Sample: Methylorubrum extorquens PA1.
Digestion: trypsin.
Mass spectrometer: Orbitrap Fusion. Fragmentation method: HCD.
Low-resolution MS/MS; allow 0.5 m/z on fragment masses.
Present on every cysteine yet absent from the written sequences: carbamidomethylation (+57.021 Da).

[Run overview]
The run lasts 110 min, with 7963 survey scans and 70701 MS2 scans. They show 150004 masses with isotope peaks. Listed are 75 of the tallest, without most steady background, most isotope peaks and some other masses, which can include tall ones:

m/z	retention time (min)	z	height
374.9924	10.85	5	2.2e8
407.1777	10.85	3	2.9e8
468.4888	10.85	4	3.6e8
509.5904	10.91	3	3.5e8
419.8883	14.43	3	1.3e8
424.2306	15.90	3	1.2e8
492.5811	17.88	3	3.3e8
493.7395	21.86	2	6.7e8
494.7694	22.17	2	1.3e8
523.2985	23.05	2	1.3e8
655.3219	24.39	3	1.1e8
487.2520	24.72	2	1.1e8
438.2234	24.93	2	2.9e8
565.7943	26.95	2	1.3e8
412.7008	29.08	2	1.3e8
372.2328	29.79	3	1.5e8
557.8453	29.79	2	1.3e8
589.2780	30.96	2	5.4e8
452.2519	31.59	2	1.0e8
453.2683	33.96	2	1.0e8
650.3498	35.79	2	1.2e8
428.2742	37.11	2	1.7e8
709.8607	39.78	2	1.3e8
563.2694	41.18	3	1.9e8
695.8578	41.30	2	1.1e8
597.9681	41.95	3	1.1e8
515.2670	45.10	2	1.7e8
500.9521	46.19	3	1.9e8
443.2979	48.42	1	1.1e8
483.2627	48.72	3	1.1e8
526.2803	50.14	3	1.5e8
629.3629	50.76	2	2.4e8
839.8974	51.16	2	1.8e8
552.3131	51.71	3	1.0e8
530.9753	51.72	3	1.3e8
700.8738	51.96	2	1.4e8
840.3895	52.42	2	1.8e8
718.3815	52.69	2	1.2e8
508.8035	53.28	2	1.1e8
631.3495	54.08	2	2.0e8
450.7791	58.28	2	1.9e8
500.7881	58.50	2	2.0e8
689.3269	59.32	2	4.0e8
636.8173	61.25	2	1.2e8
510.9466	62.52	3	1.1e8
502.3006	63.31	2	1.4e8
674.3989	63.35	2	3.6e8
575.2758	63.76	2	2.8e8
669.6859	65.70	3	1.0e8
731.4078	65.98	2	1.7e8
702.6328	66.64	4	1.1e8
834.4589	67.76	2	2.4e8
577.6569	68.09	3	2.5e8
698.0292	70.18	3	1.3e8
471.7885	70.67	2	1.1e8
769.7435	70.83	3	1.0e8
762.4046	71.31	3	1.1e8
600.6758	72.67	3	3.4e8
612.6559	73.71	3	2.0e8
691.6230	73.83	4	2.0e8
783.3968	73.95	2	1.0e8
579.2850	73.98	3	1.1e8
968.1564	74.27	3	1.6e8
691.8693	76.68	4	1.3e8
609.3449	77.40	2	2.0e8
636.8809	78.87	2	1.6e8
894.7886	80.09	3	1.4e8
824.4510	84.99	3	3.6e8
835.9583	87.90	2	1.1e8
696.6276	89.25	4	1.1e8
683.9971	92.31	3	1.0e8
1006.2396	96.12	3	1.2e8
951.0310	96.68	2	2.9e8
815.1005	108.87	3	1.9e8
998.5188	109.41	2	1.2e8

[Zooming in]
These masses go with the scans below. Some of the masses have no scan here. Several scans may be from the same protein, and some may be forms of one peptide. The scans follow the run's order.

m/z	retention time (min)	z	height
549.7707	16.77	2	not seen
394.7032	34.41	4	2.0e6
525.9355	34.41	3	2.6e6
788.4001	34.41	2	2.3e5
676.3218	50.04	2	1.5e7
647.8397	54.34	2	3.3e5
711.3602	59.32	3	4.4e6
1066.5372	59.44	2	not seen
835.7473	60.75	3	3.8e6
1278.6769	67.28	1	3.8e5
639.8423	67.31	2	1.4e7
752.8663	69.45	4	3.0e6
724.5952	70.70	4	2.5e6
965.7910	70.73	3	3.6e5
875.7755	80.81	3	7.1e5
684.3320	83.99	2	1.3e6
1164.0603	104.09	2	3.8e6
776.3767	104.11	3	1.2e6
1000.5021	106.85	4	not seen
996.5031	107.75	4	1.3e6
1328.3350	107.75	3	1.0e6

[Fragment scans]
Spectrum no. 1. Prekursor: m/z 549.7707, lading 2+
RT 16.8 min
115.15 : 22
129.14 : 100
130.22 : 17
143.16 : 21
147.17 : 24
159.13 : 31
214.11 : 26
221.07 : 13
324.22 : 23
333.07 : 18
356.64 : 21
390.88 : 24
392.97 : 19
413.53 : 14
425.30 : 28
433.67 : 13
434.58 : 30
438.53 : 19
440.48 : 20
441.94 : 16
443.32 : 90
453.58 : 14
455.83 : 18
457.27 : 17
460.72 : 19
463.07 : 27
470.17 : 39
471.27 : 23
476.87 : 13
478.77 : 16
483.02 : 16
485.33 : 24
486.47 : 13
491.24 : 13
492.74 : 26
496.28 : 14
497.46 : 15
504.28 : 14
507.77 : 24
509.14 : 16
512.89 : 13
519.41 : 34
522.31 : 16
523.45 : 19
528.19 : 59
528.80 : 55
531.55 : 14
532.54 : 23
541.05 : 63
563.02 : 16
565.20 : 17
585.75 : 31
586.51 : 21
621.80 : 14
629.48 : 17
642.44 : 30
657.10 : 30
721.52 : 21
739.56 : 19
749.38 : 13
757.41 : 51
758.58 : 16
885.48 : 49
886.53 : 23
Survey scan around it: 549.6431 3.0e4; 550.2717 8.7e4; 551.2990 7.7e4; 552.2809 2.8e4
Ion assignments:
129.14: y1-H2O
443.32: y7 2+
541.05: p-H2O 2+
757.41: y6
885.48: y7
470.17: y3
159.13: imm W
642.44: y5
214.11: b2
147.17: y1
324.22: b3-H2O
886.53: y7 isotope
115.15: b1
333.07: y2
457.27: b4
629.48: b6
758.58: y6 isotope
496.28: b5-H2O
749.38: b7-NH3
Ranked matches:
- (+43.01)-AVKDGDHWK: high, 85%
Protein: a variant or close relative of Acyl-CoA dehydrogenase family protein (KEC54_12600, A0AAX3WN27, Methylorubrum extorquens)

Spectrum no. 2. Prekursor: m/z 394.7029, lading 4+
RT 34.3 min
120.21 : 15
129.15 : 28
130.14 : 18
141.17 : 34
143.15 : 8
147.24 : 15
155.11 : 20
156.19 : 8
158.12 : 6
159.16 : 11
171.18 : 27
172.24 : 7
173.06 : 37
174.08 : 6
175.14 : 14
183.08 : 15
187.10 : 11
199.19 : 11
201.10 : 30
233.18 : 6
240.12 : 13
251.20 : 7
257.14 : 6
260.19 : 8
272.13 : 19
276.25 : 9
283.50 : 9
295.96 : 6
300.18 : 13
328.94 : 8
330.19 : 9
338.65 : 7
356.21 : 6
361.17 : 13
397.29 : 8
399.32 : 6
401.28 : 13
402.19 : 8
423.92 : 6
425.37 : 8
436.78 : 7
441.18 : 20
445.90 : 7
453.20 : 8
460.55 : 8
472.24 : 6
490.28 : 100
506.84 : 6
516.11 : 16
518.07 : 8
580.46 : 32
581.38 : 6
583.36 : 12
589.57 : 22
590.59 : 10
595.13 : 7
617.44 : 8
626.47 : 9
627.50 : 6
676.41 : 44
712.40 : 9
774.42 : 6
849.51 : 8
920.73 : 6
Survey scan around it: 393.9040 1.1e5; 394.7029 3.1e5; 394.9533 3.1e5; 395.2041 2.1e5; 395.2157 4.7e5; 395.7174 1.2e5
Ion assignments:
173.06: a2
580.46: y9-H2O 2+
201.10: b2
129.15: y1-H2O
589.57: y9 2+
272.13: a3
147.24: y1
183.08: b2-H2O
300.18: b3
583.36: y4
199.19: y3 2+
159.16: imm W
712.40: y5
425.37: y6 2+
328.94: b6 2+
849.51: y6
260.19: y2
397.29: y3
399.32: b4
423.92: b8-H2O 2+
Ranked matches:
- AEVVEQAHEWHLK: very high, 99%
Protein: Acyl-CoA dehydrogenase family protein (KEC54_12600, A0AAX3WN27, Methylorubrum extorquens)

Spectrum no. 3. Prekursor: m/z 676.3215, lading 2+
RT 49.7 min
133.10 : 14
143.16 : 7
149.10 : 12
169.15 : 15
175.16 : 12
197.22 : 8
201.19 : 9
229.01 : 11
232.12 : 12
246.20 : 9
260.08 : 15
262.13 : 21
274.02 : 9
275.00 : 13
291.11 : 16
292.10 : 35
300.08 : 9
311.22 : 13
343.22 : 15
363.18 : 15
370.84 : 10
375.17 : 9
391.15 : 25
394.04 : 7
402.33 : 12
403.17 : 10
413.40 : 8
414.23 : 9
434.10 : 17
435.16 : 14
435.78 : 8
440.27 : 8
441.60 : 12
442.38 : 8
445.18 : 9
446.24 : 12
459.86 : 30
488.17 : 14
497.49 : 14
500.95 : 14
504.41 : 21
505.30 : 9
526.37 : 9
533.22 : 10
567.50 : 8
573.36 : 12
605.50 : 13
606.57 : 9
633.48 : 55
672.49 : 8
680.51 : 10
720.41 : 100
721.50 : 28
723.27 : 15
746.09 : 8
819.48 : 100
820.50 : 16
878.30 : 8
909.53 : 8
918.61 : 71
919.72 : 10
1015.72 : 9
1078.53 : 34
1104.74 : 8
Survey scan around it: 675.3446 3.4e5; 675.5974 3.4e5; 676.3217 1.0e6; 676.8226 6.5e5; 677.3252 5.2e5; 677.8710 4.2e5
Ion assignments:
819.48: y7
720.41: y6
918.61: y8
633.48: y5
1078.53: y9
459.86: y8 2+
721.50: y6 isotope
262.13: y2
504.41: y4
434.10: b4
820.50: y7 isotope
605.50: y10 2+
175.16: y1
533.22: b5
919.72: y8 isotope
246.20: a3
375.17: y3
274.02: b3
143.16: b2
Ranked matches:
- AAMCVVSEELSR: very high, 99%
Protein: Acyl-CoA dehydrogenase family protein (KEC54_12600, A0AAX3WN27, Methylorubrum extorquens)

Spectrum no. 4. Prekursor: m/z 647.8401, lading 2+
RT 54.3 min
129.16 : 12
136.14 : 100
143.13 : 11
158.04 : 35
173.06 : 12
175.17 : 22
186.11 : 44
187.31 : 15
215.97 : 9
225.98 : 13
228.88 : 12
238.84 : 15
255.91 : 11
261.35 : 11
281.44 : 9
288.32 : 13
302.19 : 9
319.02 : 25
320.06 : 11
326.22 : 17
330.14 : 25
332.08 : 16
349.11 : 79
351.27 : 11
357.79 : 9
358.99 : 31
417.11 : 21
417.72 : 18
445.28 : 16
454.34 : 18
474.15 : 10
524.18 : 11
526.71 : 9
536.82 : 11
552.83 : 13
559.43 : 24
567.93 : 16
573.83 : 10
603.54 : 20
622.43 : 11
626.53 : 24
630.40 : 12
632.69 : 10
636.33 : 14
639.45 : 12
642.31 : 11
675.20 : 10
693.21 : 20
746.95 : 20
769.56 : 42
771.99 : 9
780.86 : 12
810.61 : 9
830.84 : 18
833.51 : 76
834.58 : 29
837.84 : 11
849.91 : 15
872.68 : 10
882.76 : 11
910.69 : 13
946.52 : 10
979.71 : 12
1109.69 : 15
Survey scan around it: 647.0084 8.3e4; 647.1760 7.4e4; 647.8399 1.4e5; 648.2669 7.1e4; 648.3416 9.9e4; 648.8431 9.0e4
Ion assignments:
136.14: imm Y
349.11: b3
833.51: y7
186.11: b2
158.04: a2
834.58: y7 isotope
559.43: b5
445.28: b4-NH3
332.08: b3-NH3
1109.69: y9
129.16: y1-H2O
946.52: y8
Ranked matches:
- NAYIPM(+15.99)SIIEK: high, 90%
Protein: Acyl-CoA dehydrogenase family protein (KEC54_12600, A0AAX3WN27, Methylorubrum extorquens)

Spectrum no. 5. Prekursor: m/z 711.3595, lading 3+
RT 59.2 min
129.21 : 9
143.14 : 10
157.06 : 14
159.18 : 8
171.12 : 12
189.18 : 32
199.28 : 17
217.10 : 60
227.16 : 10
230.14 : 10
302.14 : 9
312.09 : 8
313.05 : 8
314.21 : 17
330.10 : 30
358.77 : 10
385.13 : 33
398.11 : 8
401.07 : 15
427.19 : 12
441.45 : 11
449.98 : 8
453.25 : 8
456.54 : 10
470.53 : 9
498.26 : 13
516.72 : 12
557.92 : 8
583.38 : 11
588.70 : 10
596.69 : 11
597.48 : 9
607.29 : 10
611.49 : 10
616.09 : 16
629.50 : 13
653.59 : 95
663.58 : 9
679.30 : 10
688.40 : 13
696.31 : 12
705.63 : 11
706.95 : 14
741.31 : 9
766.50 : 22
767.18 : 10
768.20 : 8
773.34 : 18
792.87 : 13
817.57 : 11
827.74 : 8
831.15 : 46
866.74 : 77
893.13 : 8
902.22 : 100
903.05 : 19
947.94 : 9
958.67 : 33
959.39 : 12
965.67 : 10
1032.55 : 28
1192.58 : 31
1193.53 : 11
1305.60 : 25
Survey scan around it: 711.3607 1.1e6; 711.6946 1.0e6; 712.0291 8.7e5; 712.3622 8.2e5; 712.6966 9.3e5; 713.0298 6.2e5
Ion assignments:
902.22: y16 2+
653.59: y11 2+
866.74: y15 2+
217.10: b2
831.15: y14 2+
958.67: y17 2+
189.18: a2
1192.58: y10
330.10: b3
1032.55: y9
1305.60: y11
766.50: y13 2+
401.07: b4
688.40: y5
516.72: y9 2+
696.31: b7-H2O
817.57: y6
1193.53: y10 isotope
583.38: b6-H2O
596.69: y10 2+
705.63: p-H2O 3+
302.14: a3
893.13: y16-H2O 2+
312.09: b3-H2O
Ranked matches:
- SEIAAELILCGGTEEQKQR: very high, 99%
Protein: Acyl-CoA dehydrogenase family protein (KEC54_12600, A0AAX3WN27, Methylorubrum extorquens)

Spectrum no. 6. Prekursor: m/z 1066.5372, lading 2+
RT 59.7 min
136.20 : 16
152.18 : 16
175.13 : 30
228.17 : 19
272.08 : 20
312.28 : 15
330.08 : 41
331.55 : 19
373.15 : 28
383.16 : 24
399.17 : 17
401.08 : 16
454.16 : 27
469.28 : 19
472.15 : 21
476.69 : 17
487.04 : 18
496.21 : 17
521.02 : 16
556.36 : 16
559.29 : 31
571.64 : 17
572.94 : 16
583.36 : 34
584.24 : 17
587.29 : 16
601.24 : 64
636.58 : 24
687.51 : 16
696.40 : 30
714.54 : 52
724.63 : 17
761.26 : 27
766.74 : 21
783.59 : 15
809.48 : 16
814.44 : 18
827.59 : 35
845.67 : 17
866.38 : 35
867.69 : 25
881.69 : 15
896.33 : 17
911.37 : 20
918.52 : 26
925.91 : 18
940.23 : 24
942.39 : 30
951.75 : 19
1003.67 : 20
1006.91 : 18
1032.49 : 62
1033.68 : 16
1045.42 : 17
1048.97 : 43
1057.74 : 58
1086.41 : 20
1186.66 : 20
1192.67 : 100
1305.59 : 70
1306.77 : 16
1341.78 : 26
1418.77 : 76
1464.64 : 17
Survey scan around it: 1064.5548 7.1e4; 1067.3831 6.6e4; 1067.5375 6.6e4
Same neutral mass as scan 5, at another charge and at about the same time. The peaks in common include scan 5's b3, b4, y9, y10, y11, y13 2+ and y15 2+.
Ion assignments:
1192.67: y10
1418.77: y12
1305.59: y11
601.24: b6
1032.49: y9
1057.74: p-H2O 2+
714.54: b7
330.08: b3
866.38: y15 2+
827.59: b8
583.36: b6-H2O
559.29: y4
696.40: b7-H2O
175.13: y1
373.15: a4
454.16: b5-H2O
918.52: y7
383.16: b4-H2O
766.74: y13 2+
472.15: b5
1186.66: a12
584.24: b6-H2O isotope
1306.77: y11 isotope
401.08: b4
809.48: b8-H2O
1033.68: y9 isotope
312.28: b3-H2O
Ranked matches:
- SEIAAELILCGGTEEQKQR: very high, 99%
Protein: Acyl-CoA dehydrogenase family protein (KEC54_12600, A0AAX3WN27, Methylorubrum extorquens)

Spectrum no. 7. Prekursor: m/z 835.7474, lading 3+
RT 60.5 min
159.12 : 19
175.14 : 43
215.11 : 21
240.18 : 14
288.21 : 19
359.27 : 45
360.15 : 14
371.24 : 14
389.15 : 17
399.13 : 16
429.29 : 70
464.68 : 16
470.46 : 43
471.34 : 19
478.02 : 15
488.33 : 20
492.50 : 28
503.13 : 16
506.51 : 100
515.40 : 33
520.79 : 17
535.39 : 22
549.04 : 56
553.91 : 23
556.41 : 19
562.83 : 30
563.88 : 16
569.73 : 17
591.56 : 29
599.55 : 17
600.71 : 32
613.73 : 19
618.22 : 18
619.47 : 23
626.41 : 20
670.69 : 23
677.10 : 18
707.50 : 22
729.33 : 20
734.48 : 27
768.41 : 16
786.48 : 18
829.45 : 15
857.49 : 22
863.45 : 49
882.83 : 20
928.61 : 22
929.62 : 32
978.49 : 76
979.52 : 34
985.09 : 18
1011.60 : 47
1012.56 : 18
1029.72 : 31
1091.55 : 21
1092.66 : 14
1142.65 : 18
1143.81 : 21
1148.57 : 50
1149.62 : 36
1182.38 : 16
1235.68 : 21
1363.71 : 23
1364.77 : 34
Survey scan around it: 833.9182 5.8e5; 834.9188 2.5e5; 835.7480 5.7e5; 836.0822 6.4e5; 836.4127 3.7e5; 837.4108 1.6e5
Ion assignments:
978.49: y8
429.29: b9 2+
1148.57: y10
863.45: y7
1011.60: b11-H2O
359.27: y3
175.14: y1
470.46: b4
1149.62: y10 isotope
979.52: y8 isotope
515.40: b11 2+
600.71: b13 2+
1029.72: b11
562.83: b12-H2O 2+
591.56: b13-H2O 2+
734.48: y6
619.47: y5
1363.71: y13
928.61: b10
857.49: b9
1235.68: y11
1091.55: y9
488.33: y4
729.33: b7
288.21: y2
1142.65: b12
786.48: b8
768.41: b8-H2O
371.24: a3
1092.66: y9 isotope
360.15: y3 isotope
Ranked matches:
- IREATSAGAATIGASGLDEDMEAIR: very high, 99%
Protein: Acyl-CoA dehydrogenase family protein (KEC54_12600, A0AAX3WN27, Methylorubrum extorquens)

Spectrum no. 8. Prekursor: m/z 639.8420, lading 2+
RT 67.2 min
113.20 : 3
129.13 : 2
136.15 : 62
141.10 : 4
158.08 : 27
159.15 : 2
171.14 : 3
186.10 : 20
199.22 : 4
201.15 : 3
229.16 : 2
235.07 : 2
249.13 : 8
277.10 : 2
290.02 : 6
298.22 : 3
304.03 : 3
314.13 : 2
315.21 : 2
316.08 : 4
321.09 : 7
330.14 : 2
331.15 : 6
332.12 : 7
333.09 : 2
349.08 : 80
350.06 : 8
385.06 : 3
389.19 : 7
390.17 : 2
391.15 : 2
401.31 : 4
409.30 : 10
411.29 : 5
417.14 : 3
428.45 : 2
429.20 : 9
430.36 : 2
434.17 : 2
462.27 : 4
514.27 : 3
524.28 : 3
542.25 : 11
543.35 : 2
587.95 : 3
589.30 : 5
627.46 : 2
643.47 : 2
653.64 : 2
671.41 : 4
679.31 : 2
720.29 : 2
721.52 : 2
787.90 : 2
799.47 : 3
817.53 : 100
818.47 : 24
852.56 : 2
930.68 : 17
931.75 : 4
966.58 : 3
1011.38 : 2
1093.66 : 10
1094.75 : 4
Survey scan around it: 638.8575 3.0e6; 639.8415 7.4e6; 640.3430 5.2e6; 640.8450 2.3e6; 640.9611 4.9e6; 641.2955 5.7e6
Against scan 4, this peptide measures about 16.00 Da lighter. Shared peaks include that scan's b2 and b3. Moved by the same mass: that scan's y7 to 817.53, y8 to 930.68, y9 to 1093.66.
Ion assignments:
817.53: y7
349.08: b3
136.15: imm Y
158.08: a2
818.47: y7 isotope
186.10: b2
930.68: y8
542.25: b5-NH3
409.30: y7 2+
1093.66: y9
350.06: b3 isotope
332.12: b3-NH3
321.09: a3
389.19: y3
331.15: b3-H2O
589.30: y5
931.75: y8 isotope
1094.75: y9 isotope
462.27: b4
799.47: y7-H2O
434.17: a4
543.35: b5-NH3 isotope
390.17: y3 isotope
Ranked matches:
- NAYIPMSIIEK: very high, 99%
Protein: Acyl-CoA dehydrogenase family protein (KEC54_12600, A0AAX3WN27, Methylorubrum extorquens)

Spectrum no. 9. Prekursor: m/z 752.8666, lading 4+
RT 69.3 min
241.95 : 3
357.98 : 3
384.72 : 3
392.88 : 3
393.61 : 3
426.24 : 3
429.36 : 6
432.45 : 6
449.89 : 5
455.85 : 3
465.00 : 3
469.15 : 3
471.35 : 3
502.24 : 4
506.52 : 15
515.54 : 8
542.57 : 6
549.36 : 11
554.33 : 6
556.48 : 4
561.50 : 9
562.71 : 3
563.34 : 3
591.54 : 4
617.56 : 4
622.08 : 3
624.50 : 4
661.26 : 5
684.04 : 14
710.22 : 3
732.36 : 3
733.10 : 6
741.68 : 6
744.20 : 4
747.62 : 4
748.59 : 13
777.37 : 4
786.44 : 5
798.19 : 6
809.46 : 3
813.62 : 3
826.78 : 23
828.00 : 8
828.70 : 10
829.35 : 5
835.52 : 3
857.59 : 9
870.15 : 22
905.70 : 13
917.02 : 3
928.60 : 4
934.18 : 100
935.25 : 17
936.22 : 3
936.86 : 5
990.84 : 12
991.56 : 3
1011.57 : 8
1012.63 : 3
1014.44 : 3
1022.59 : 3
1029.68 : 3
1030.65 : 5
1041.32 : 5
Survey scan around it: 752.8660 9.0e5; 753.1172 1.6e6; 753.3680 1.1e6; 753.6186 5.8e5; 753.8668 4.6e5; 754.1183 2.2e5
Compared with scan 7, this peptide measures about 503.22 Da heavier. Shared peaks include that scan's b8, b9, b10, b11 and b11 2+. Moved by the same mass: that scan's y4 to 991.56 (y8 here).
Ion assignments:
934.18: y17 2+
826.78: y14 2+
870.15: y15 2+
684.04: y11 2+
748.59: p-H2O 4+
905.70: y16 2+
990.84: y18 2+
857.59: b9
515.54: b11 2+
1011.57: b11-H2O
554.33: b5-NH3
786.44: b8
928.60: b10
1029.68: b11
1012.63: b11-H2O isotope
991.56: y8
Ranked matches:
- IREATSAGAATIGASGLDEDMEAIRSEMR: very high, 99%
Protein: Acyl-CoA dehydrogenase family protein (KEC54_12600, A0AAX3WN27, Methylorubrum extorquens)

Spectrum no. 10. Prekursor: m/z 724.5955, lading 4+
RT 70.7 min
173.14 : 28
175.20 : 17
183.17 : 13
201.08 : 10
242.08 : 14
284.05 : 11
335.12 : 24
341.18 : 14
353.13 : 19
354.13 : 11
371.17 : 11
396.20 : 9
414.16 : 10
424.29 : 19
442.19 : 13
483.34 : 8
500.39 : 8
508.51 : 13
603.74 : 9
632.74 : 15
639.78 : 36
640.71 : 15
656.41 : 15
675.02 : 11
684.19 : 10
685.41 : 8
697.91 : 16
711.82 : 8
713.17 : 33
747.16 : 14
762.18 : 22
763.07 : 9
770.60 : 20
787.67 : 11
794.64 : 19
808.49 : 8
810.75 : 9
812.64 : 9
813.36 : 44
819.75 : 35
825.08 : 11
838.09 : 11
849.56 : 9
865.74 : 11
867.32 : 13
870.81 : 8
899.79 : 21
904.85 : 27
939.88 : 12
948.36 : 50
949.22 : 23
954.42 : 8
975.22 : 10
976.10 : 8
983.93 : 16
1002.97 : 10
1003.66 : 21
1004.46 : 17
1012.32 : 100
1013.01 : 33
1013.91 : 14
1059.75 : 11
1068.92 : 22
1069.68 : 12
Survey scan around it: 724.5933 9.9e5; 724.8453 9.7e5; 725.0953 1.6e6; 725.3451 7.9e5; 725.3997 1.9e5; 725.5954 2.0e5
Ion assignments:
1012.32: y18 2+
948.36: y16 2+
639.78: y10 2+
819.75: y13 2+
713.17: y19 3+
173.14: a2
175.20: y1
983.93: y17 2+
442.19: b5-H2O
183.17: b2-H2O
371.17: b4-H2O
284.05: b3-H2O
201.08: b2
Ranked matches:
- EATSAGAATIGASGLDEDMEAIRSEMRR: high, 90%
Protein: Acyl-CoA dehydrogenase family protein (KEC54_12600, A0AAX3WN27, Methylorubrum extorquens)

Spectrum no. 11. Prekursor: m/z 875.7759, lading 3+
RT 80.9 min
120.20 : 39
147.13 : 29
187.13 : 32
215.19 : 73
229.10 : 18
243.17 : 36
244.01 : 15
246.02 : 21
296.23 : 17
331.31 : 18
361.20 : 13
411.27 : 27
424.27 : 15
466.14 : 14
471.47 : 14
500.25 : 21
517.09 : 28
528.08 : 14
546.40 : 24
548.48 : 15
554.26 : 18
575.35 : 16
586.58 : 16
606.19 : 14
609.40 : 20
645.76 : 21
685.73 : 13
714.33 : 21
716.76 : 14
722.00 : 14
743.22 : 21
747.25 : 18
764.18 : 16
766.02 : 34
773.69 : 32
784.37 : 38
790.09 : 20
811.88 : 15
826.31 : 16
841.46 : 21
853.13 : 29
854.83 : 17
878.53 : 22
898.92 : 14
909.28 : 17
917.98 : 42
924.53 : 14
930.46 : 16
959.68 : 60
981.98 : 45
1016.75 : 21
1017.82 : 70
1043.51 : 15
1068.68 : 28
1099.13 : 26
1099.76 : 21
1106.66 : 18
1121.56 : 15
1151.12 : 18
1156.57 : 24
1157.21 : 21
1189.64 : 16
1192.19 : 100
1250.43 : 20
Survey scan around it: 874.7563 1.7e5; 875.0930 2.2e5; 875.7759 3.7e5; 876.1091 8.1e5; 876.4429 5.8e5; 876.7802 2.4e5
Ion assignments:
1192.19: y22 2+
215.19: a2
1017.82: y19 2+
959.68: y9
981.98: y18 2+
917.98: y17 2+ or b17-H2O 2+
120.20: imm F
243.17: b2
773.69: y7
147.13: y1
1068.68: b20-H2O 2+
411.27: b4-H2O
1099.13: y20 2+
1156.57: y21 2+
246.02: y2
1106.66: y10
229.10: y2-NH3
296.23: b3-H2O
930.46: b8-H2O
1189.64: b10
1043.51: b9-H2O
716.76: b13 2+
Ranked matches:
- ELADYAERLQGEGSFGETEALLVK: very high, 99%
Protein: Acyl-CoA dehydrogenase family protein (KEC54_12600, A0AAX3WN27, Methylorubrum extorquens)

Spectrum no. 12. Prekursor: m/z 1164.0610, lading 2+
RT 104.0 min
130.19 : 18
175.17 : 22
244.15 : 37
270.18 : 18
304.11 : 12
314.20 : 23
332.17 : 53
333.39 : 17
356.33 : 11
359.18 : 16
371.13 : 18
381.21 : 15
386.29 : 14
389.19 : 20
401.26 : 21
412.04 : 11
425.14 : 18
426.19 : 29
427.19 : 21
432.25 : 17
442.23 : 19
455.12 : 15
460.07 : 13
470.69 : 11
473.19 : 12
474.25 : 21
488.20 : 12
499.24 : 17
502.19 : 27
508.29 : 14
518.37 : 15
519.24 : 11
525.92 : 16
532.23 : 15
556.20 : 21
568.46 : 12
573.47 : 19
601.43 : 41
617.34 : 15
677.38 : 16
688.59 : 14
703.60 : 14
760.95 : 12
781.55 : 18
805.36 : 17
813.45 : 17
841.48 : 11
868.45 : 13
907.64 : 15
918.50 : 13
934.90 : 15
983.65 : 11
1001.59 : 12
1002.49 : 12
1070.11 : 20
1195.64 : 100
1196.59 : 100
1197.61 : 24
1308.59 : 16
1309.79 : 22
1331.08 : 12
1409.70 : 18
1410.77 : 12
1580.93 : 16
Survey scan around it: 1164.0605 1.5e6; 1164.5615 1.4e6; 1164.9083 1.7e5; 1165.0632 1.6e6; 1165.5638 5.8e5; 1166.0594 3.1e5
Ion assignments:
1195.64: y11
332.17: b3
601.43: b6
244.15: y2
502.19: b5
314.20: b3-H2O
175.17: a2
474.25: a5
573.47: a6
130.19: y1-NH3
1409.70: y13
432.25: y4
805.36: b8
1308.59: y12
677.38: y7
918.50: b9
1410.77: y13 isotope
304.11: a3
1001.59: b10-H2O
Ranked matches:
- MAELGVFGITIPEEYGGMGMPK: low, 45%
- MAELGVFGLTIPEEYGGMGMPK: low, 45%
Protein: Acyl-CoA dehydrogenase family protein (KEC54_12600, A0AAX3WN27, Methylorubrum extorquens)

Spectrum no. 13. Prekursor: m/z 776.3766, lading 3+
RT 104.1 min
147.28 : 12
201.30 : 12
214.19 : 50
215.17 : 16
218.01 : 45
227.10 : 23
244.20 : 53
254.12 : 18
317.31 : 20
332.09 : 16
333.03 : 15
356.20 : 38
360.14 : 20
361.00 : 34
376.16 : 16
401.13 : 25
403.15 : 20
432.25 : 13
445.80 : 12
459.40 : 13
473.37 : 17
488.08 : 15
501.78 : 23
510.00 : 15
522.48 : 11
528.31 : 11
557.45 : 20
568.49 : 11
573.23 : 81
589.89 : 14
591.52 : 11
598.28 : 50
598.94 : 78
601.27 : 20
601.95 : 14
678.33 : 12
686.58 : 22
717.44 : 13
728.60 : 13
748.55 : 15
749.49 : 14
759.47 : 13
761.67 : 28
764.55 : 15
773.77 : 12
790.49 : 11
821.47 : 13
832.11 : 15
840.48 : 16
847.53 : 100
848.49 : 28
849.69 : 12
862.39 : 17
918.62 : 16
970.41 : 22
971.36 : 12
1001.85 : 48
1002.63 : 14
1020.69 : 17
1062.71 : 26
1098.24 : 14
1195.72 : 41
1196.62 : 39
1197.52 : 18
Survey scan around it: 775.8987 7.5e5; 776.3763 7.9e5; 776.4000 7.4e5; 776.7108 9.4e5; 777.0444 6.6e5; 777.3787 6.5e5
Ion assignments:
244.20: y2
598.28: y11 2+
1195.72: y11
227.10: y2-NH3
601.27: b6
332.09: b3
918.62: b9
840.48: y8
748.55: b7
432.25: y4
147.28: y1
790.49: y15 2+
Ranked matches:
- MAELGVFGITIPEEYGGMGMPK: low, 50%
- MAELGVFGLTIPEEYGGMGMPK: low, 50%
Protein: Acyl-CoA dehydrogenase family protein (KEC54_12600, A0AAX3WN27, Methylorubrum extorquens)

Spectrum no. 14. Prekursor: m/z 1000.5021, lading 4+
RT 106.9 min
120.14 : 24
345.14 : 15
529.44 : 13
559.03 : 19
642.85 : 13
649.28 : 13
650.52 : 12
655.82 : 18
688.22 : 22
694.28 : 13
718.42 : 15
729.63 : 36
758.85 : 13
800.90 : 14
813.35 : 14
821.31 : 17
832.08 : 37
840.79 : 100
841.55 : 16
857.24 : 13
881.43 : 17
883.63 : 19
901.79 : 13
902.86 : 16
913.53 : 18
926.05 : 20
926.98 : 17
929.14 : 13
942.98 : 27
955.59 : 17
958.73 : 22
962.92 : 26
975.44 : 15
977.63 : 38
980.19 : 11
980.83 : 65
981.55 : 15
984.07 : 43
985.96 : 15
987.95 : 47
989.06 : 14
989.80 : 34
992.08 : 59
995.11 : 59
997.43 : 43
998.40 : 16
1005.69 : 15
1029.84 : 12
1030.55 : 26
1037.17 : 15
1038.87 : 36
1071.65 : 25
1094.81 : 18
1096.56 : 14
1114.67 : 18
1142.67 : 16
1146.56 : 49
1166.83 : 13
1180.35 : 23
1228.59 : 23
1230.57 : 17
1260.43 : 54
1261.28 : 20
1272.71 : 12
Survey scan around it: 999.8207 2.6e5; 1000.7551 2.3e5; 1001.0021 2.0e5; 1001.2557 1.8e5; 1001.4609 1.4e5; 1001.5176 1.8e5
Ion assignments:
840.79: y24 3+
1260.43: y24 2+
1146.56: y22 2+
1038.87: y20 2+
729.63: y7
1030.55: y10-H2O
120.14: imm F
345.14: y3
975.44: b9
529.44: y5
1272.71: y13-NH3
Ranked matches:
- IGVGEYLDQMFGGIPMSQGEM(+15.99)VRPTALGFTAAELAGLR: very low, 35%
- IGVGEYLDQMFGGIPM(+15.99)SQGEMVRPTALGFTAAELAGLR: very low, 20%
Protein: Acyl-CoA dehydrogenase family protein (KEC54_12600, A0AAX3WN27, Methylorubrum extorquens), if the peptide is right

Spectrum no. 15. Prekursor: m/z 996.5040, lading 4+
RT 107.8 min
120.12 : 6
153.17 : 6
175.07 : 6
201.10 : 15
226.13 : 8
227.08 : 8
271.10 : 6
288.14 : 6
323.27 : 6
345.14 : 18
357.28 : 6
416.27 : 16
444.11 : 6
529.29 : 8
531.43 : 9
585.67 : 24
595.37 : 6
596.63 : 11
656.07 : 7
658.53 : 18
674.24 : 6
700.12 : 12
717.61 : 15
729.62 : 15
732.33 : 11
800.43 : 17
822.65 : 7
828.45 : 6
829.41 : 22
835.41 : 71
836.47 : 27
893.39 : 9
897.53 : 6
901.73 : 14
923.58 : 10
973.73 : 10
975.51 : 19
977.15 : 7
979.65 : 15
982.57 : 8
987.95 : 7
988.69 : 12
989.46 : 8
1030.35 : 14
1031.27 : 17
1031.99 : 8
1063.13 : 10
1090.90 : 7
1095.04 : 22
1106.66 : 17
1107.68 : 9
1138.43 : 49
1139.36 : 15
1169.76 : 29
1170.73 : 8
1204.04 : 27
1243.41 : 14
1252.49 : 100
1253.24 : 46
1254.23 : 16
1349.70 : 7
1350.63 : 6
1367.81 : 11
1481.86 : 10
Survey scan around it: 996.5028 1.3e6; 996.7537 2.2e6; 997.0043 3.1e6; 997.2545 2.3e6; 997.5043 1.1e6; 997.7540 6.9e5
Ion assignments:
1252.49: y24 2+
835.41: y24 3+
1138.43: y22 2+
1204.04: y23 2+
829.41: b8-H2O or y24-H2O 3+
1095.04: y21 2+
975.51: b9
345.14: y3
658.53: y6
1106.66: b10
800.43: y8
416.27: y4
729.62: y7
901.73: y9
1243.41: y24-H2O 2+
732.33: b7
1367.81: b13
1107.68: b10 isotope
529.29: y5
822.65: y16 2+
656.07: b12 2+
1349.70: b13-H2O
271.10: y2-NH3
120.12: imm F
288.14: y2
175.07: y1
153.17: b2-H2O
Ranked matches:
- IGVGEYLDQMFGGIPMSQGEMVRPTALGFTAAELAGLR: very high, 99%
Protein: Acyl-CoA dehydrogenase family protein (KEC54_12600, A0AAX3WN27, Methylorubrum extorquens)

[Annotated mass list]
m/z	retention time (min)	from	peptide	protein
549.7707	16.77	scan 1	(+43.01)-AVKDGDHWK	a variant or close relative of Acyl-CoA dehydrogenase family protein (A0AAX3WN27)
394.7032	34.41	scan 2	AEVVEQAHEWHLK	Acyl-CoA dehydrogenase family protein (A0AAX3WN27)
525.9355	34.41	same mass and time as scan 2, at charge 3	AEVVEQAHEWHLK	Acyl-CoA dehydrogenase family protein (A0AAX3WN27)
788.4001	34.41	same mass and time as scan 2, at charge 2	AEVVEQAHEWHLK	Acyl-CoA dehydrogenase family protein (A0AAX3WN27)
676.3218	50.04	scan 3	AAMCVVSEELSR	Acyl-CoA dehydrogenase family protein (A0AAX3WN27)
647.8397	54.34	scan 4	NAYIPM(+15.99)SIIEK	Acyl-CoA dehydrogenase family protein (A0AAX3WN27)
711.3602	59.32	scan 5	SEIAAELILCGGTEEQKQR	Acyl-CoA dehydrogenase family protein (A0AAX3WN27)
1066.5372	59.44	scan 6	SEIAAELILCGGTEEQKQR	Acyl-CoA dehydrogenase family protein (A0AAX3WN27)
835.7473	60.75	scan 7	IREATSAGAATIGASGLDEDMEAIR	Acyl-CoA dehydrogenase family protein (A0AAX3WN27)
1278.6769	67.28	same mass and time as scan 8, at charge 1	NAYIPMSIIEK	Acyl-CoA dehydrogenase family protein (A0AAX3WN27)
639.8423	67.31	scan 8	NAYIPMSIIEK	Acyl-CoA dehydrogenase family protein (A0AAX3WN27)
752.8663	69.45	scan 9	IREATSAGAATIGASGLDEDMEAIRSEMR	Acyl-CoA dehydrogenase family protein (A0AAX3WN27)
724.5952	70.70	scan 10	EATSAGAATIGASGLDEDMEAIRSEMRR	Acyl-CoA dehydrogenase family protein (A0AAX3WN27)
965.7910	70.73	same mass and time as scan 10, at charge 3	EATSAGAATIGASGLDEDMEAIRSEMRR	Acyl-CoA dehydrogenase family protein (A0AAX3WN27)
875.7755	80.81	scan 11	ELADYAERLQGEGSFGETEALLVK	Acyl-CoA dehydrogenase family protein (A0AAX3WN27)
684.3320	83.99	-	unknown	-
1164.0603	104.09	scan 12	MAELGVFGITIPEEYGGMGMPK (I or L uncertain)	Acyl-CoA dehydrogenase family protein (A0AAX3WN27)
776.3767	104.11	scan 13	MAELGVFGITIPEEYGGMGMPK (I or L uncertain)	Acyl-CoA dehydrogenase family protein (A0AAX3WN27)
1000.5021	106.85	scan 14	IGVGEYLDQMFGGIPMSQGEM(+15.99)VRPTALGFTAAELAGLR (only a guess)	Acyl-CoA dehydrogenase family protein (A0AAX3WN27), if the peptide is right
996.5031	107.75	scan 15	IGVGEYLDQMFGGIPMSQGEMVRPTALGFTAAELAGLR	Acyl-CoA dehydrogenase family protein (A0AAX3WN27)
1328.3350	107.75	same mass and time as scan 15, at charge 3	IGVGEYLDQMFGGIPMSQGEMVRPTALGFTAAELAGLR	Acyl-CoA dehydrogenase family protein (A0AAX3WN27)

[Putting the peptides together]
- Scans 1, 2, 3, 4, 5, 6, 7, 8, 9, 10, 11, 12, 13 and 15: 11 peptides of Acyl-CoA dehydrogenase family protein (KEC54_12600, A0AAX3WN27, Methylorubrum extorquens) or of its close relatives. Scan 14 may belong here too.